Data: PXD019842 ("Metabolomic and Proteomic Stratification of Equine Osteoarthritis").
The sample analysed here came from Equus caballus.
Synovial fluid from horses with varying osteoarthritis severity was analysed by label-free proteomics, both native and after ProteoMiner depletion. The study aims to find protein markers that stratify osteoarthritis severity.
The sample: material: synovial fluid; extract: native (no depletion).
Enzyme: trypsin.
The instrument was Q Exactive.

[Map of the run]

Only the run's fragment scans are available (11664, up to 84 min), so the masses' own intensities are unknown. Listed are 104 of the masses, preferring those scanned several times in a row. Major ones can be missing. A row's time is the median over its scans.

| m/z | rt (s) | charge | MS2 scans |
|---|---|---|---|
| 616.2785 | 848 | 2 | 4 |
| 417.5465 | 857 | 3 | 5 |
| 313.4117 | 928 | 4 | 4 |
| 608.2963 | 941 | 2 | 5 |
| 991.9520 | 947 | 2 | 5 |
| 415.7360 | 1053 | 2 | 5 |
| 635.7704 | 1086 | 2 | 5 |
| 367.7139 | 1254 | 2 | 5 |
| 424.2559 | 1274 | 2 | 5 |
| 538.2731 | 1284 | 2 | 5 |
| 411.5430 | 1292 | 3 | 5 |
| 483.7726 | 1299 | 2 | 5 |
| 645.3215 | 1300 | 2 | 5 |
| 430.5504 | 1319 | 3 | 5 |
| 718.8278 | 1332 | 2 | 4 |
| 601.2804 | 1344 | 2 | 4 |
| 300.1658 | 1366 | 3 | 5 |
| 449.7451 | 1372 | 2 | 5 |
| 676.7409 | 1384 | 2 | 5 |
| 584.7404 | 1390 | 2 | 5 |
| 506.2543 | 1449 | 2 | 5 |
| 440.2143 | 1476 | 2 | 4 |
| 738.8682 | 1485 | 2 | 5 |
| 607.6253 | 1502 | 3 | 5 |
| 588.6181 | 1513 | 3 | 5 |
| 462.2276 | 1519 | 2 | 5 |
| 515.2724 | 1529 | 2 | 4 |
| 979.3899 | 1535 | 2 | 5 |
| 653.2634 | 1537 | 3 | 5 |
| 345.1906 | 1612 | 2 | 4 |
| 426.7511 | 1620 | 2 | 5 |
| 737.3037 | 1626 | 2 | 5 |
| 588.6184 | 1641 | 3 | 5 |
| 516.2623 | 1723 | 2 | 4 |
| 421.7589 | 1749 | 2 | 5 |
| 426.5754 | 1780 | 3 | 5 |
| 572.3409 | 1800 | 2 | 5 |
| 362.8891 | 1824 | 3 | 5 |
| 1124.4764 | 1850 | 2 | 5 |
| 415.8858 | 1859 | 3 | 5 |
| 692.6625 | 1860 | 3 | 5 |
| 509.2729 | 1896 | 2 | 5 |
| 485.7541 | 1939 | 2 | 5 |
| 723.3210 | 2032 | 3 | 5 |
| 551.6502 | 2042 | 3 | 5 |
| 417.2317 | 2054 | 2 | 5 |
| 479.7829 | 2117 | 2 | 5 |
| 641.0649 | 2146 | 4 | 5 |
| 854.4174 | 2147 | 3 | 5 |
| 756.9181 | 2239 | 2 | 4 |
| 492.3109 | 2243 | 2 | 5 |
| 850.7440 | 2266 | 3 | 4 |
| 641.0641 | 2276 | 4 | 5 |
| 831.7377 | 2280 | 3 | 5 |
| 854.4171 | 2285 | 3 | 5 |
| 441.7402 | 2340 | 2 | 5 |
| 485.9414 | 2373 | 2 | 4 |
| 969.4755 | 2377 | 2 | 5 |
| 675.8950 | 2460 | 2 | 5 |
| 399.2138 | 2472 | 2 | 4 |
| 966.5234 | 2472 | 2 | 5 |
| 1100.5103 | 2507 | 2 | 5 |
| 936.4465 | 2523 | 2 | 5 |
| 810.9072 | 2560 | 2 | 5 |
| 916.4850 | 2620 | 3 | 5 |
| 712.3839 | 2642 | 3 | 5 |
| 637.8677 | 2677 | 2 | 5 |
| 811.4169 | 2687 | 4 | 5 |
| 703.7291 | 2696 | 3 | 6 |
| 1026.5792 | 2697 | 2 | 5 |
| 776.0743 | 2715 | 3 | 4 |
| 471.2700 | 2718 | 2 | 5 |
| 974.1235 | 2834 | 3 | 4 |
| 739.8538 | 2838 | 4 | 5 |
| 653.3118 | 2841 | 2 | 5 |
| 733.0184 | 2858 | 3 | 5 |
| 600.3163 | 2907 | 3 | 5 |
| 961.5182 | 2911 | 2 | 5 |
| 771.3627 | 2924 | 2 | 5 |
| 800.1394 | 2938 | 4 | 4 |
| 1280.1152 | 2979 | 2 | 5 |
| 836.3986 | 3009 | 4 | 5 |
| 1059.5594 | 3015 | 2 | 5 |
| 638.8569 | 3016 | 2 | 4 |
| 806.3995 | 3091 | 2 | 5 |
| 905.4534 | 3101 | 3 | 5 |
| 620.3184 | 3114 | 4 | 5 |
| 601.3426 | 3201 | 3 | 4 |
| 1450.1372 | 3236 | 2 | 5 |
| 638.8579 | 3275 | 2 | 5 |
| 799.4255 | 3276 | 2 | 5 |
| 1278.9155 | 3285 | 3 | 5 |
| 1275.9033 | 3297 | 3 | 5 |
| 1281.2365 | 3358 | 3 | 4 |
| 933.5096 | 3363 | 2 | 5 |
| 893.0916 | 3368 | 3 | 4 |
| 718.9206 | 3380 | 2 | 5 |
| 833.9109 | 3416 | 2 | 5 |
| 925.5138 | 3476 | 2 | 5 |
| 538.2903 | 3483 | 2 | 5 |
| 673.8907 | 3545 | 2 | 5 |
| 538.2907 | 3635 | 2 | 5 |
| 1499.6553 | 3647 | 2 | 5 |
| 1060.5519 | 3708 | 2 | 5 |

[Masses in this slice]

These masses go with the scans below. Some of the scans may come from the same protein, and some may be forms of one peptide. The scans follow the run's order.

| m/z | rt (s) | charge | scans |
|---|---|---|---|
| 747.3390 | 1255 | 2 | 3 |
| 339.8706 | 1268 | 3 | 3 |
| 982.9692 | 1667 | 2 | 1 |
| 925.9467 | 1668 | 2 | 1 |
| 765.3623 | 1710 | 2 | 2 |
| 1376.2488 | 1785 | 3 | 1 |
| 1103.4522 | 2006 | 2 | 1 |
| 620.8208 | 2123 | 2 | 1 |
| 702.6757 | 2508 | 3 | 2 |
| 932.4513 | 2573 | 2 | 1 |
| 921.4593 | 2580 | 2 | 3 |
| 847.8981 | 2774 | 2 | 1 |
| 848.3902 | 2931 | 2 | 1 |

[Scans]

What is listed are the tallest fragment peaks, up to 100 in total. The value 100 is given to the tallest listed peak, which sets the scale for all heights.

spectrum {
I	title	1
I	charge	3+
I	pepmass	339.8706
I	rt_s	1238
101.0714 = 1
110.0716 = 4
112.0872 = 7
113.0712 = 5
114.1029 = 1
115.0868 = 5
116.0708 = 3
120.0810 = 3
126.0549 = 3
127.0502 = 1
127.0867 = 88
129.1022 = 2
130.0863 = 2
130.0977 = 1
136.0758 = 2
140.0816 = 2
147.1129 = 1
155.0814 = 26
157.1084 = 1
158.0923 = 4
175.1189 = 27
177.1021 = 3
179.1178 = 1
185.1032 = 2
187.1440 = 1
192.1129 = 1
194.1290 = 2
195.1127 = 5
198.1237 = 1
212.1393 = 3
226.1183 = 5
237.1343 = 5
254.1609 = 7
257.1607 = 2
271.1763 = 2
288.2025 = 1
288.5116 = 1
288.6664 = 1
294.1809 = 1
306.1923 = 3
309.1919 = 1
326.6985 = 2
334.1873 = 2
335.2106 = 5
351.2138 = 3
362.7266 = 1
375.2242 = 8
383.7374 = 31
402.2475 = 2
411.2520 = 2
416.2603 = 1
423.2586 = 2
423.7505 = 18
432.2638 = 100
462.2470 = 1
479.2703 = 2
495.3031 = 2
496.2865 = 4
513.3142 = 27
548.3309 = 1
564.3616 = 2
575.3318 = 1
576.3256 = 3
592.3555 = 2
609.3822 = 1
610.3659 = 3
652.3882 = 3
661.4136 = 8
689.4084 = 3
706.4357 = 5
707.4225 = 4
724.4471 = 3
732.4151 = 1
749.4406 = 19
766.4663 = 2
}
Interpretation: GPPPRPQLR (firm, 99%)
Protein: Alpha-1-B glycoprotein (A1BG, F6VJR6)
Assigned peaks: 175.1189 is y1, 288.2025 is y2, 416.2603 is y3, 513.3142 is y4, 257.1607 is y4++, 335.2106 is y5++, 766.4663 is y6, 383.7374 is y6++, 432.2638 is y7++, 288.5116 is y7+++, 155.0814 is b2, 157.1084 is y1-H2O, 158.0923 is y1-NH3, 271.1763 is y2-NH3, 495.3031 is y4-H2O, 496.2865 is y4-NH3, 652.3882 is y5-NH3, 326.6985 is y5-NH3++, 749.4406 is y6-NH3, 375.2242 is y6-NH3++, 423.7505 is y7-NH3++, 127.0867 is a2, 195.1127 is int. PP, 198.1237 is int. PQ-CO, 226.1183 is int. PQ, 254.1609 is int. PR, 351.2138 is int. PPR, 479.2703 is int. PRPQ, 576.3256 is int. PPRPQ, 592.3555 is int. PRPQL, 689.4084 is int. PPRPQL, 101.0714 is immonium Q, 112.0872 is immonium R-NH3

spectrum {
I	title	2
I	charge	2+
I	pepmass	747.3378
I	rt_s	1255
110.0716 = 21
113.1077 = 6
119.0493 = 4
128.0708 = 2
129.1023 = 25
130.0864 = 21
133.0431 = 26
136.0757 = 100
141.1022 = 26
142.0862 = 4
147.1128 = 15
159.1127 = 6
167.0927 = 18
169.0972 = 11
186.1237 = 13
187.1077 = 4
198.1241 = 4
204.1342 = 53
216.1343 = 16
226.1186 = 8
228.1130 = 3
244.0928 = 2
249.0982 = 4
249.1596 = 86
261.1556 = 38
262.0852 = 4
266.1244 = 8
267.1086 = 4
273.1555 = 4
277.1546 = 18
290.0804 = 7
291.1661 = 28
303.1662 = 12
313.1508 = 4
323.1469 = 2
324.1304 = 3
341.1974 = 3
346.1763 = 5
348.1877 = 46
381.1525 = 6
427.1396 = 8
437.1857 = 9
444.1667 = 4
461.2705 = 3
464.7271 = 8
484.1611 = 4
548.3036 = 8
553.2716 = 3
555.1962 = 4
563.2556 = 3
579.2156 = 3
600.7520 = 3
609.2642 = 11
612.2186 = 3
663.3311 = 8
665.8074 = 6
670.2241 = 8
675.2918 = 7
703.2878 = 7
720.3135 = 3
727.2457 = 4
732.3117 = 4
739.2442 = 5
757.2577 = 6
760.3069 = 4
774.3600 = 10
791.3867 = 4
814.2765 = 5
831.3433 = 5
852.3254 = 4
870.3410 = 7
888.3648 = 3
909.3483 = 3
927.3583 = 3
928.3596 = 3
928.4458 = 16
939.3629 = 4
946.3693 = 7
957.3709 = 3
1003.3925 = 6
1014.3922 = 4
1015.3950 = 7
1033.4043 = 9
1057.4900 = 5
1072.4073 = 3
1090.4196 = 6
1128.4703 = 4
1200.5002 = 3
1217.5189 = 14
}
Interpretation: not identified

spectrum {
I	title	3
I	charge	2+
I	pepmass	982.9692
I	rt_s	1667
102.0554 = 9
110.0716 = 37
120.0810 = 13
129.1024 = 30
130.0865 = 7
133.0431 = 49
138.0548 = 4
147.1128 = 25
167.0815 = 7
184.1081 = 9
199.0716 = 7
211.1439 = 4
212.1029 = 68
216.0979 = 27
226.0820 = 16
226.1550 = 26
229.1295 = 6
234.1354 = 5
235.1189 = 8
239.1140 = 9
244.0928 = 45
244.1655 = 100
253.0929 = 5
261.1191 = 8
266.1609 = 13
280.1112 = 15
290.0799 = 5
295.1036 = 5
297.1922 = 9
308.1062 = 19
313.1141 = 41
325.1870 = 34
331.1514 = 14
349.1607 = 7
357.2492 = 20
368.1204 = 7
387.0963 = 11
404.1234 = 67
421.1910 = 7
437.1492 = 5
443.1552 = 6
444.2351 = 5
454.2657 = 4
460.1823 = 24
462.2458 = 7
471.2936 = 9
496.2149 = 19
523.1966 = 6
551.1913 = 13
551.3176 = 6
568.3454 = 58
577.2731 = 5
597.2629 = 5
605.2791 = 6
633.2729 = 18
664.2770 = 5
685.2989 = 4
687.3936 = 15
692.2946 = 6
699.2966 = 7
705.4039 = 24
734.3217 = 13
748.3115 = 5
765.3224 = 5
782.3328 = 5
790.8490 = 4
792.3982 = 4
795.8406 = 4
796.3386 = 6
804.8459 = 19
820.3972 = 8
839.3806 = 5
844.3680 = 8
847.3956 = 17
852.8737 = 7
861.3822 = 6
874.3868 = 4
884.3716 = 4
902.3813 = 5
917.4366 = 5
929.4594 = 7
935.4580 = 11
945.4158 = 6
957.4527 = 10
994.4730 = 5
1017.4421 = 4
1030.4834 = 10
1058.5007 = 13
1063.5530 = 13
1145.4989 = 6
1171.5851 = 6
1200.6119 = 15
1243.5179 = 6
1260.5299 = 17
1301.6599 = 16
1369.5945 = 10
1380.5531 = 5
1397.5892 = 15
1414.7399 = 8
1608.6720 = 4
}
Interpretation: NEC[Carbamidomethyl]FLTHKDDHPNLPK (firm, 99%)
Protein: Albumin (ALB, P35747)
Assigned peaks: 147.1128 is y1, 244.1655 is y2, 357.2492 is y3, 471.2936 is y4, 568.3454 is y5, 705.4039 is y6, 935.4580 is y8, 1063.5530 is y9, 1200.6119 is y10, 1301.6599 is y11, 1414.7399 is y12, 244.0928 is b2, 404.1234 is b3, 551.1913 is b4, 664.2770 is b5, 765.3224 is b6, 902.3813 is b7, 1030.4834 is b8, 1145.4989 is b9, 1260.5299 is b10, 1397.5892 is b11, 699.2966 is b11++, 1608.6720 is b13, 804.8459 is b13++, 861.3822 is b14++, 129.1024 is y1-H2O, 130.0865 is y1-NH3, 226.1550 is y2-H2O, 454.2657 is y4-NH3, 551.3176 is y5-NH3, 226.0820 is b2-H2O, 387.0963 is b3-NH3, 884.3716 is b7-H2O, 1380.5531 is b11-NH3, 795.8406 is b13-H2O++, 796.3386 is b13-NH3++, 852.8737 is b14-NH3++, 216.0979 is a2, 523.1966 is a4, 874.3868 is a7, 1369.5945 is a11, 184.1081 is int. PN-CO, 211.1439 is int. LP, 212.1029 is int. PN, 235.1189 is int. HP, 239.1140 is int. TH, 253.0929 is int. DH, 266.1609 is int. HK, 280.1112 is int. C[Carbamidomethyl]F-CO, 290.0799 is int. EC[Carbamidomethyl], 308.1062 is int. C[Carbamidomethyl]F, 325.1870 is int. PNL, 349.1607 is int. HPN, 368.1204 is int. DDH, 421.1910 is int. C[Carbamidomethyl]FL, 437.1492 is int. EC[Carbamidomethyl]F, 462.2458 is int. HPNL, 496.2149 is int. HKDD, 102.0554 is immonium E, 110.0716 is immonium H, 120.0810 is immonium F, 133.0431 is immonium C(cam)

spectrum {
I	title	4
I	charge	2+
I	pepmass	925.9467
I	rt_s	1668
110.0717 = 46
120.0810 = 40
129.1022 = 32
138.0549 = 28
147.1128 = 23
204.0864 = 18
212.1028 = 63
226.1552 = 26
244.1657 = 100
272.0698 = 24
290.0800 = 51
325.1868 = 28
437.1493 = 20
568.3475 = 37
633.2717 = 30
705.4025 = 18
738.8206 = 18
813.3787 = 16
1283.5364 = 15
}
Against scan 3, the neutral mass is about 114.05 Da lighter. Recurring here: scan 3's y1, y2, y5 and y6. Moved by the same mass: scan 3's b3 to 290.0800 (b2 here), b4 to 437.1493 (b3 here), b11 to 1283.5364 (b10 here).
Interpretation: EC[Carbamidomethyl]FLTHKDDHPNLPK (good, 90%)
Protein: Albumin (ALB, P35747)
Assigned peaks: 147.1128 is y1, 244.1657 is y2, 568.3475 is y5, 705.4025 is y6, 290.0800 is b2, 437.1493 is b3, 1283.5364 is b10, 129.1022 is y1-H2O, 226.1552 is y2-H2O, 272.0698 is b2-H2O, 633.2717 is b5-H2O, 738.8206 is b12-H2O++, 212.1028 is int. PN, 325.1868 is int. PNL, 110.0717 is immonium H, 120.0810 is immonium F

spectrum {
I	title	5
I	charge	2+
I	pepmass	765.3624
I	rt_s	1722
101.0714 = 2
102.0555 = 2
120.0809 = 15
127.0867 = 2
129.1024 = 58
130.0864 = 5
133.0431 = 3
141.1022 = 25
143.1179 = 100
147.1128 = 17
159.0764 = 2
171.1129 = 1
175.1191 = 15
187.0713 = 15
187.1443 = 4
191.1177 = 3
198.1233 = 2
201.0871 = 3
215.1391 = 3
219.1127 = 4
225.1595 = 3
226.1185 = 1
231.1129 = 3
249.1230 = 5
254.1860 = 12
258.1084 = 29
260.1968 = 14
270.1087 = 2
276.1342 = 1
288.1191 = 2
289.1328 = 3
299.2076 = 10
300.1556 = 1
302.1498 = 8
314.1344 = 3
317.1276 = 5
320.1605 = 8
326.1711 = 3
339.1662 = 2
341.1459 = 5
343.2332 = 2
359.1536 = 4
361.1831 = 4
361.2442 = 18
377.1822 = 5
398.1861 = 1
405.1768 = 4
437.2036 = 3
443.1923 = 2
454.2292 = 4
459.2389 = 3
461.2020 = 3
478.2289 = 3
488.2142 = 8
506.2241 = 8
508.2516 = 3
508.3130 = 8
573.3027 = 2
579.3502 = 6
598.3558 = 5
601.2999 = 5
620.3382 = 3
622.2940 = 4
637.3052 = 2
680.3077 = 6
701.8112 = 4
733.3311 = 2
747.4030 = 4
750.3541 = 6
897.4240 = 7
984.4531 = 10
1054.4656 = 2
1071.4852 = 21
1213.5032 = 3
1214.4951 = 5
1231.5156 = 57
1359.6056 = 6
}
Interpretation: [Carbamidomethyl]-LKC[Carbamidomethyl]SSFQNFGER (good, 85%)
Protein: Albumin (ALB, P35747)
Assigned peaks: 175.1191 is y1, 361.1831 is y3, 508.2516 is y4, 622.2940 is y5, 750.3541 is y6, 897.4240 is y7, 984.4531 is y8, 1071.4852 is y9, 1231.5156 is y10, 1359.6056 is y11, 680.3077 is y11++, 171.1129 is b1, 299.2076 is b2, 459.2389 is b3, 733.3311 is y6-NH3, 1054.4656 is y9-NH3, 1213.5032 is y10-H2O, 1214.4951 is y10-NH3, 143.1179 is a1, 159.0764 is int. GE-CO, 187.0713 is int. GE, 276.1342 is int. FQ, 289.1328 is int. KC[Carbamidomethyl], 101.0714 is immonium Q, 102.0555 is immonium E, 120.0809 is immonium F, 133.0431 is immonium C(cam)

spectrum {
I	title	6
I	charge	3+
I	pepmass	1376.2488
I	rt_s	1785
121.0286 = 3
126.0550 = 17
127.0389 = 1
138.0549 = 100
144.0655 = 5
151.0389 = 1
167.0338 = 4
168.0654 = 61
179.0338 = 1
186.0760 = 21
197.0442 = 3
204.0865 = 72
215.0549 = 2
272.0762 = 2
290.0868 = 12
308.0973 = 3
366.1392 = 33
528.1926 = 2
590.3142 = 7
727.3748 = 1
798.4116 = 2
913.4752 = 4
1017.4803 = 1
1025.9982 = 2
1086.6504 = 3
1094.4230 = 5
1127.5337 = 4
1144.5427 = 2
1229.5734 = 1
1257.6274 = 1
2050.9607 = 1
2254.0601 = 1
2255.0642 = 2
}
Interpretation: SSLNQTYIC[Carbamidomethyl]SVAHPASSTK carrying about 2076 Da of N-glycan of unsettled composition (good, 90%)
Protein: Immunoglobulin heavy constant mu (IGHM, H9GZQ9)
Assigned peaks: 590.3142 is y6, 727.3748 is y7, 798.4116 is y8, 1144.5427 is y11, 1257.6274 is y12, 138.0549 is HexNAc fragment oxonium, 144.0655 is HexNAc fragment oxonium, 168.0654 is HexNAc-2H2O oxonium, 186.0760 is HexNAc-H2O oxonium, 204.0865 is HexNAc oxonium, 366.1392 is HexHexNAc oxonium, 528.1926 is Hex2HexNAc oxonium, 1025.9982 is Y0++, 2254.0601 is Y1, 2255.0642 is Y1 13C

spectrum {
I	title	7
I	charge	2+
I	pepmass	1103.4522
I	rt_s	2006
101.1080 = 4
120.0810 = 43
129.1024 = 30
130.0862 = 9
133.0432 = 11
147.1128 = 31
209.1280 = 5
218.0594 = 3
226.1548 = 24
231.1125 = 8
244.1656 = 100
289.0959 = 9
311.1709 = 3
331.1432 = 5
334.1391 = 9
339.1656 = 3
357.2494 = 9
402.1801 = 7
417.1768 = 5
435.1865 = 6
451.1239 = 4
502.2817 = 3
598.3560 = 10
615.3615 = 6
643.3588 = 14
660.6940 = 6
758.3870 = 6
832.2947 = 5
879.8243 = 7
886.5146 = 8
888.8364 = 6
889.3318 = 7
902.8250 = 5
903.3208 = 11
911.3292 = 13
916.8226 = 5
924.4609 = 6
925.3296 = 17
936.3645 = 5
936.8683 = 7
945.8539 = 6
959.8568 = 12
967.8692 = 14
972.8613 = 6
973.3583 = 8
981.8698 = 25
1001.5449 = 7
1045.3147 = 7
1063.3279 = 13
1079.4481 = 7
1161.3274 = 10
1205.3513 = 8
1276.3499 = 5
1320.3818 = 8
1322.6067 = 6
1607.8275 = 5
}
Interpretation: ADFTEC[Carbamidomethyl]C[Carbamidomethyl]PADDKAGC[Carbamidomethyl]LIPK and a calcium ion in place of two protons (+37.947 Da), position not fixed by the fragments (tentative, 40%)
Protein: a variant or close relative of Albumin (ALB, P35747), if the peptide is right
Assigned peaks: 147.1128 is y1, 244.1656 is y2, 357.2494 is y3, 886.5146 is y8, 1001.5449 is y9, 1322.6067 is y12, 334.1391 is b3, 435.1865 is b4, 1205.3513 is b10, 1320.3818 is b11, 925.3296 is b16++, 981.8698 is b17++, 129.1024 is y1-H2O, 130.0862 is y1-NH3, 226.1548 is y2-H2O, 417.1768 is b4-H2O, 916.8226 is b16-NH3++, 972.8613 is b17-H2O++, 973.3583 is b17-NH3++, 218.0594 is int. GC[Carbamidomethyl], 289.0959 is int. AGC[Carbamidomethyl], 331.1432 is int. GC[Carbamidomethyl]L, 402.1801 is int. AGC[Carbamidomethyl]L, 101.1080 is immonium K, 120.0810 is immonium F, 133.0432 is immonium C(cam)

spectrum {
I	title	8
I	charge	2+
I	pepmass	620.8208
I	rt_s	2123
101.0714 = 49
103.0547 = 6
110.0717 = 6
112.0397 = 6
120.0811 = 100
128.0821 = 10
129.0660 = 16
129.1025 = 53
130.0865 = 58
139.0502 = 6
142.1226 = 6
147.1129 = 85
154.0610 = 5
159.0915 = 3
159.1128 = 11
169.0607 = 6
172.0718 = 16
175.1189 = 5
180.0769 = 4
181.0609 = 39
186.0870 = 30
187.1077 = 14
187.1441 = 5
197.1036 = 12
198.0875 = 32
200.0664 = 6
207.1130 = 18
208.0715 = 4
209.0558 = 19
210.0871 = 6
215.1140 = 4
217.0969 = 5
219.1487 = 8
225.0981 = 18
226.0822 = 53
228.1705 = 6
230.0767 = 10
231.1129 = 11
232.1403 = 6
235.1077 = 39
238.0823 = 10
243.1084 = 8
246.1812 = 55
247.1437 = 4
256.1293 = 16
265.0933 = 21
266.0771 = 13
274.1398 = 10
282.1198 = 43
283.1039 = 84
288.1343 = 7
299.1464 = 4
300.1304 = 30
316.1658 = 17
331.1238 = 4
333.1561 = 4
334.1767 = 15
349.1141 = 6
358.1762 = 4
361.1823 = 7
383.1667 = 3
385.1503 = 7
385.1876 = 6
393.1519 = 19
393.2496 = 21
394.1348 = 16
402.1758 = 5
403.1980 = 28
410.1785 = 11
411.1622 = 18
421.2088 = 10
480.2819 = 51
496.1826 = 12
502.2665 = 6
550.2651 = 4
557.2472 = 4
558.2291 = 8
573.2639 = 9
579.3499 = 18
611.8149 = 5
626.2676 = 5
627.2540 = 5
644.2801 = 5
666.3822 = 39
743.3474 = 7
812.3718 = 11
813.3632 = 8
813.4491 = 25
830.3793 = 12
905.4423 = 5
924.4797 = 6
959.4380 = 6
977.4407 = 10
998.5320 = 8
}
Interpretation: QNGQFSVSFVK (firm, 99%)
Protein: Alpha-2-HS-glycoprotein (AHSG, A0A5F5Q0V8)
Assigned peaks: 147.1129 is y1, 246.1812 is y2, 393.2496 is y3, 480.2819 is y4, 579.3499 is y5, 666.3822 is y6, 813.4491 is y7, 998.5320 is y9, 243.1084 is b2, 300.1304 is b3, 129.1025 is y1-H2O, 130.0865 is y1-NH3, 228.1705 is y2-H2O, 924.4797 is y8-NH3, 225.0981 is b2-H2O, 226.0822 is b2-NH3, 282.1198 is b3-H2O, 283.1039 is b3-NH3, 410.1785 is b4-H2O, 411.1622 is b4-NH3, 557.2472 is b5-H2O, 558.2291 is b5-NH3, 644.2801 is b6-H2O, 743.3474 is b7-H2O, 830.3793 is b8-H2O, 977.4407 is b9-H2O, 101.0714 is a1, 215.1140 is a2, 611.8149 is precursor-H2O++, 159.1128 is int. SV-CO, 172.0718 is int. NG, 186.0870 is int. GQ, 187.1077 is int. SV, 207.1130 is int. FS-CO, 217.0969 is int. FS-H2O, 219.1487 is int. FV-CO, 235.1077 is int. FS, 247.1437 is int. FV, 256.1293 is int. SVS-H2O, 274.1398 is int. SVS, 316.1658 is int. FSV-H2O, 333.1561 is int. GQF, 334.1767 is int. FSV, 421.2088 is int. FSVS, 120.0811 is immonium F

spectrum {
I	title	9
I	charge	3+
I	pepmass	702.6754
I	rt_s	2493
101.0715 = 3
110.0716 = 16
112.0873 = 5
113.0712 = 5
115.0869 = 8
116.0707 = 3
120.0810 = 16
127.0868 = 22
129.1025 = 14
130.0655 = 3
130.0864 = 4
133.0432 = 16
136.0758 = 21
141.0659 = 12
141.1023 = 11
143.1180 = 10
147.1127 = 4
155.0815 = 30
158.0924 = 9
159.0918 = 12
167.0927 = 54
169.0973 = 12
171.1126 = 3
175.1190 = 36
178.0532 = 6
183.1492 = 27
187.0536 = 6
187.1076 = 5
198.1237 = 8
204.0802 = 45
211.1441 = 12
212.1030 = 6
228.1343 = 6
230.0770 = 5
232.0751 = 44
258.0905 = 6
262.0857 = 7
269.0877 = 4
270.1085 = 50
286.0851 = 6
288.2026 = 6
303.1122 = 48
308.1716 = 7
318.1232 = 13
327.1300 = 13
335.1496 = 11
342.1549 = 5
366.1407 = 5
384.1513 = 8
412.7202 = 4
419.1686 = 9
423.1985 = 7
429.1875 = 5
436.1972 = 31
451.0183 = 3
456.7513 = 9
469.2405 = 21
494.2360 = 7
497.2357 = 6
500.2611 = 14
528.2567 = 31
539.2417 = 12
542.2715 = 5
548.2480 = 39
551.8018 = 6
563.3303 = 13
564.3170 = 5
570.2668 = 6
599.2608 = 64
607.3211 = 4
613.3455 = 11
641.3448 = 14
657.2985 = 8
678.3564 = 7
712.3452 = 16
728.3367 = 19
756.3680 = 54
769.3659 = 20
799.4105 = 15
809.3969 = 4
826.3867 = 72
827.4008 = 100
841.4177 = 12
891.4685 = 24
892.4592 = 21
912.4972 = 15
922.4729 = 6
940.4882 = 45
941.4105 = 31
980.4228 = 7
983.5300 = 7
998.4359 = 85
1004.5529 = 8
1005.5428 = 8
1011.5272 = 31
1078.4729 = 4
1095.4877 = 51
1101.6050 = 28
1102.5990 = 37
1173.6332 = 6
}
Interpretation: VSFH[Carbamidomethyl]LDALAPGDGGLYTC[Carbamidomethyl]R (fair, 70%); [Carbamidomethyl]-VSFHLDALAPGDGGLYTC[Carbamidomethyl]R (speculative, 5%)
Protein: Alpha-1-B glycoprotein (A1BG, F6VJR6), if the peptide is right
Assigned peaks for the first candidate: 175.1190 is y1, 335.1496 is y2, 436.1972 is y3, 599.2608 is y4, 712.3452 is y5, 769.3659 is y6, 826.3867 is y7, 941.4105 is y8, 998.4359 is y9, 1095.4877 is y10, 548.2480 is y10++, 187.1076 is b2, 528.2567 is b4, 641.3448 is b5, 756.3680 is b6, 827.4008 is b7, 940.4882 is b8, 1011.5272 is b9, 158.0924 is y1-NH3, 318.1232 is y2-NH3, 419.1686 is y3-NH3, 980.4228 is y9-H2O, 539.2417 is y10-H2O++, 169.0973 is b2-H2O, 809.3969 is b7-H2O, 922.4729 is b8-H2O, 500.2611 is a4, 613.3455 is a5, 799.4105 is a7, 912.4972 is a8, 983.5300 is a9, 127.0868 is int. PG-CO, 143.1180 is int. GL-CO, 155.0815 is int. PG, 171.1126 is int. GL, 228.1343 is int. GGL, 230.0770 is int. GDG, 262.0857 is int. TC[Carbamidomethyl], 270.1085 is int. PGD, 308.1716 is int. H[Carbamidomethyl]L, 327.1300 is int. PGDG, 342.1549 is int. FH[Carbamidomethyl], 384.1513 is int. PGDGG, 423.1985 is int. H[Carbamidomethyl]LD, 429.1875 is int. SFH[Carbamidomethyl], 494.2360 is int. H[Carbamidomethyl]LDA, 497.2357 is int. PGDGGL, 542.2715 is int. SFH[Carbamidomethyl]L, 570.2668 is int. FH[Carbamidomethyl]LD, 110.0716 is immonium H, 112.0873 is immonium R-NH3, 120.0810 is immonium F, 133.0432 is immonium C(cam), 136.0758 is immonium Y

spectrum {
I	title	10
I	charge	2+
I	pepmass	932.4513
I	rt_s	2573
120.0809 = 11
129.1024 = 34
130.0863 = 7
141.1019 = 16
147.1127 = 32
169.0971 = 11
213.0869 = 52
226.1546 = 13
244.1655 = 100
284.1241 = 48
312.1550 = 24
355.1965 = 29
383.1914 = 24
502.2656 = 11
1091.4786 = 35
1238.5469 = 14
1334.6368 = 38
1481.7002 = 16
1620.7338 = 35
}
Interpretation: APDVFPLTIC[Carbamidomethyl]GNTPDPK + a sodium ion in place of a proton (+21.982 Da) (site open) (tentative, 40%)
Protein: Immunoglobulin heavy constant mu (IGHM, H9GZQ9), if the peptide is right
Assigned peaks: 147.1127 is y1, 244.1655 is y2, 1334.6368 is y12, 1481.7002 is y13, 169.0971 is b2, 284.1241 is b3, 383.1914 is b4, 1620.7338 is b15, 129.1024 is y1-H2O, 130.0863 is y1-NH3, 226.1546 is y2-H2O, 141.1019 is a2, 355.1965 is a4, 213.0869 is int. PD, 312.1550 is int. PDV, 120.0809 is immonium F

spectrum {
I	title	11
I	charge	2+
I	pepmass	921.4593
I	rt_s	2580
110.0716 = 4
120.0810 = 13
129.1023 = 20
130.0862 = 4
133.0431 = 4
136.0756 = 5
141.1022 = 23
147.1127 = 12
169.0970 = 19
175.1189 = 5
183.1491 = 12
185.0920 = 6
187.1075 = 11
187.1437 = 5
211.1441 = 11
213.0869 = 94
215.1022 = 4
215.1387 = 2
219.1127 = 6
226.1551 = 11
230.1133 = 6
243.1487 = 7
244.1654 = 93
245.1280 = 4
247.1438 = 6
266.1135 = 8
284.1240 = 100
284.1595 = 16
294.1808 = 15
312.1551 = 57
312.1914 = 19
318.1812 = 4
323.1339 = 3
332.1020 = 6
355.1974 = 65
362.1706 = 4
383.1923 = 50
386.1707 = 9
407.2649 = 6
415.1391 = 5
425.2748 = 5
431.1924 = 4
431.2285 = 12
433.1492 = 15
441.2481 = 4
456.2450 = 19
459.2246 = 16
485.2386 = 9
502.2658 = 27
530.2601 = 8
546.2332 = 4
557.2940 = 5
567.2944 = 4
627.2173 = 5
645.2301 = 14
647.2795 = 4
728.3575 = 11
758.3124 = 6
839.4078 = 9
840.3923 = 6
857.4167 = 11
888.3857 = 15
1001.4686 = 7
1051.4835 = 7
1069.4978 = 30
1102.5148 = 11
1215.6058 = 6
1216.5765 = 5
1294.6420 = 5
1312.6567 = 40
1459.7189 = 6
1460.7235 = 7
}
Interpretation: APDVFPLTIC[Carbamidomethyl]GNTPDPK (firm, 99%)
Protein: Immunoglobulin heavy constant mu (IGHM, H9GZQ9)
Assigned peaks: 147.1127 is y1, 244.1654 is y2, 456.2450 is y4, 557.2940 is y5, 728.3575 is y7, 888.3857 is y8, 1001.4686 is y9, 1102.5148 is y10, 1215.6058 is y11, 1312.6567 is y12, 1459.7189 is y13, 169.0970 is b2, 284.1240 is b3, 383.1923 is b4, 530.2601 is b5, 129.1023 is y1-H2O, 130.0862 is y1-NH3, 226.1551 is y2-H2O, 1294.6420 is y12-H2O, 266.1135 is b3-H2O, 141.1022 is a2, 355.1974 is a4, 502.2658 is a5, 183.1491 is int. PL-CO, 185.0920 is int. PD-CO, 187.1075 is int. DV-CO, 187.1437 is int. LT-CO, 211.1441 is int. PL, 213.0869 is int. PD, 215.1022 is int. DV, 215.1387 is int. LT, 245.1280 is int. FP, 247.1438 is int. VF, 294.1808 is int. PLT-H2O, 312.1551 is int. PDV, 312.1914 is int. PLT, 332.1020 is int. C[Carbamidomethyl]GN, 362.1706 is int. DVF, 425.2748 is int. PLTI, 433.1492 is int. C[Carbamidomethyl]GNT, 459.2246 is int. PDVF, 120.0810 is immonium F, 133.0431 is immonium C(cam), 1460.7235 is y13 13C

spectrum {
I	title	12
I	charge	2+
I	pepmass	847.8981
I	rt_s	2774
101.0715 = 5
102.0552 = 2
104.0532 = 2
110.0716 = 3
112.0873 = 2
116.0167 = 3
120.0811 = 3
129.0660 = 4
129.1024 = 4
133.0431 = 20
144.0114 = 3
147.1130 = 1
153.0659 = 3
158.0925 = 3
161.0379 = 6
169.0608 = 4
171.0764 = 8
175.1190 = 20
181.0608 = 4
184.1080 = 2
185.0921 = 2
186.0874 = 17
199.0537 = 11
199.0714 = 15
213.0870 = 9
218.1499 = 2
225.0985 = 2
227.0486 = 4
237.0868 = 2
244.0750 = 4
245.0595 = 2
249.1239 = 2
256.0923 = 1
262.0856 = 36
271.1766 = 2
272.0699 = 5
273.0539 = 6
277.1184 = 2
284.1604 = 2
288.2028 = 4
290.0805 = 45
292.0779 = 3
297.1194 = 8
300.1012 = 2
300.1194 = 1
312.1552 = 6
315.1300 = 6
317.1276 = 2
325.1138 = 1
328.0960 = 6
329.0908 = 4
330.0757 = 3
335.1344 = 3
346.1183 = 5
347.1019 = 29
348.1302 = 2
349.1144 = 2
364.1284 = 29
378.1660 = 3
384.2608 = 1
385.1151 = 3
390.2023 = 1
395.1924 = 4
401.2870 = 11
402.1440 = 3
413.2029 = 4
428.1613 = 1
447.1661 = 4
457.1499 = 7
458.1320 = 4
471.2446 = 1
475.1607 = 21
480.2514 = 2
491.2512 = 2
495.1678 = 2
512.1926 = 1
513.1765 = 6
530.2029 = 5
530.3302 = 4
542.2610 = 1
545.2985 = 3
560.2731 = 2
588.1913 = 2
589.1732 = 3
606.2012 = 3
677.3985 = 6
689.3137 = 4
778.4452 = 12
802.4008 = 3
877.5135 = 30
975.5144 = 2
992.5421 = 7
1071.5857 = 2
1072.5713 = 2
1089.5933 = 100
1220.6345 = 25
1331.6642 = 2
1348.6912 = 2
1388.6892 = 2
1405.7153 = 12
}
Interpretation: C[Carbamidomethyl]EGQMPDVTFELLR (firm, 99%)
Protein: Alpha-1-B glycoprotein (A1BG, F6VJR6)
Assigned peaks: 175.1190 is y1, 288.2028 is y2, 401.2870 is y3, 530.3302 is y4, 677.3985 is y5, 778.4452 is y6, 877.5135 is y7, 992.5421 is y8, 1089.5933 is y9, 545.2985 is y9++, 1220.6345 is y10, 1348.6912 is y11, 1405.7153 is y12, 290.0805 is b2, 347.1019 is b3, 475.1607 is b4, 606.2012 is b5, 158.0925 is y1-NH3, 271.1766 is y2-NH3, 384.2608 is y3-NH3, 975.5144 is y8-NH3, 1071.5857 is y9-H2O, 1072.5713 is y9-NH3, 1331.6642 is y11-NH3, 1388.6892 is y12-NH3, 272.0699 is b2-H2O, 329.0908 is b3-H2O, 457.1499 is b4-H2O, 458.1320 is b4-NH3, 588.1913 is b5-H2O, 589.1732 is b5-NH3, 133.0431 is a1, 262.0856 is a2, 447.1661 is a4, 185.0921 is int. PD-CO, 186.0874 is int. GQ, 213.0870 is int. PD, 249.1239 is int. TF, 277.1184 is int. FE, 297.1194 is int. EGQ-H2O, 312.1552 is int. PDV, 315.1300 is int. EGQ, 317.1276 is int. GQM, 378.1660 is int. TFE, 390.2023 is int. FEL, 413.2029 is int. PDVT, 491.2512 is int. TFEL, 560.2731 is int. PDVTF, 689.3137 is int. PDVTFE, 101.0715 is immonium Q, 102.0552 is immonium E, 104.0532 is immonium M, 112.0873 is immonium R-NH3, 120.0811 is immonium F

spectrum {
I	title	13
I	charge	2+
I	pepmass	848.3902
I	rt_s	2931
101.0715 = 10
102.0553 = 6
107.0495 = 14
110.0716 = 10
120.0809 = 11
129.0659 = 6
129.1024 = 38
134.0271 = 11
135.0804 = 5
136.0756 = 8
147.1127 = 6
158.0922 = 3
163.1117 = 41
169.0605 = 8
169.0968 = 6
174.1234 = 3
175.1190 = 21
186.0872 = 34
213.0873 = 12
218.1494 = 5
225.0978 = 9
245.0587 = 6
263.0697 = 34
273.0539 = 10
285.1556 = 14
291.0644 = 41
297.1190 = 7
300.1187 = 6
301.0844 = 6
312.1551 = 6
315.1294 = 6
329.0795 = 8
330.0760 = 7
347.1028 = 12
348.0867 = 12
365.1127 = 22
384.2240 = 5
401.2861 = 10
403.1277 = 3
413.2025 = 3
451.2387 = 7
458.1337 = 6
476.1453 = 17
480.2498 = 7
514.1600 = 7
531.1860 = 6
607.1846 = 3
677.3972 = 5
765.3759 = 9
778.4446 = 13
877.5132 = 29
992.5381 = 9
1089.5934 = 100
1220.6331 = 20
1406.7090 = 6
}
Compared with scan 12, this peptide measures about 0.98 Da heavier. Recurring here: scan 12's y1, y3, y5, y6, y7, y8, y9 and y10. Moved by the same mass: scan 12's b4 to 476.1453, b5 to 607.1846, y12 to 1406.7090.
Interpretation: C[Carbamidomethyl]EGQ[Deamidated]MPDVTFELLR (fair, 70%)
Protein: Alpha-1-B glycoprotein (A1BG, F6VJR6), if the peptide is right
Assigned peaks: 175.1190 is y1, 401.2861 is y3, 677.3972 is y5, 778.4446 is y6, 877.5132 is y7, 992.5381 is y8, 1089.5934 is y9, 1220.6331 is y10, 1406.7090 is y12, 347.1028 is b3, 476.1453 is b4, 607.1846 is b5, 158.0922 is y1-NH3, 458.1337 is b4-H2O, 312.1551 is int. PDV, 413.2025 is int. PDVT, 102.0553 is immonium E, 120.0809 is immonium F

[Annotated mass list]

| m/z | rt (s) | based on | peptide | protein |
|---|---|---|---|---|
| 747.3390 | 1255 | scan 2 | unlabelled | - |
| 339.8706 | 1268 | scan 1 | GPPPRPQLR | A1BG |
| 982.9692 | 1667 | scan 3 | NEC[Carbamidomethyl]FLTHKDDHPNLPK | ALB |
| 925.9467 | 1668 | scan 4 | EC[Carbamidomethyl]FLTHKDDHPNLPK | ALB |
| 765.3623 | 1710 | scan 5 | [Carbamidomethyl]-LKC[Carbamidomethyl]SSFQNFGER | ALB |
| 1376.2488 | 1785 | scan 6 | SSLNQTYIC[Carbamidomethyl]SVAHPASSTK with an N-glycan of about 2076 Da, composition not settled | IGHM |
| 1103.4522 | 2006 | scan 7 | ADFTEC[Carbamidomethyl]C[Carbamidomethyl]PADDKAGC[Carbamidomethyl]LIPK plus a calcium ion in place of two protons (+37.947 Da), site not determined (only a guess) | a variant or close relative of ALB, if the peptide is right |
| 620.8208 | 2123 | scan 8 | QNGQFSVSFVK | AHSG |
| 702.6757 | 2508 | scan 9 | VSFH[Carbamidomethyl]LDALAPGDGGLYTC[Carbamidomethyl]R (uncertain) | A1BG, if the peptide is right |
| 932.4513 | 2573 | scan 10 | APDVFPLTIC[Carbamidomethyl]GNTPDPK with a sodium ion in place of a proton (+21.982 Da) (unlocalised) (only a guess) | IGHM, if the peptide is right |
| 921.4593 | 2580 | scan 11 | APDVFPLTIC[Carbamidomethyl]GNTPDPK | IGHM |
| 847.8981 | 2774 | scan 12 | C[Carbamidomethyl]EGQMPDVTFELLR | A1BG |
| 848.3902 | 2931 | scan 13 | C[Carbamidomethyl]EGQ[Deamidated]MPDVTFELLR (uncertain) | A1BG, if the peptide is right |

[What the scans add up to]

- Scans 1 and 12: 2 peptides of Alpha-1-B glycoprotein (A1BG, F6VJR6). These scans cover residues 408-416 and 433-446 of its 506 residues. Scans 9 and 13 may belong here too.
- Scans 3, 4 and 5: 3 peptides of Albumin (ALB, P35747). These scans cover residues 123-138 and 221-232 of its 607 residues. Scan 7 may belong here too.
- Scans 6 and 11: 2 peptides of Immunoglobulin heavy constant mu (IGHM, H9GZQ9). These scans cover residues 135-151 and 203-221 of its 525 residues. Scan 10 may belong here too.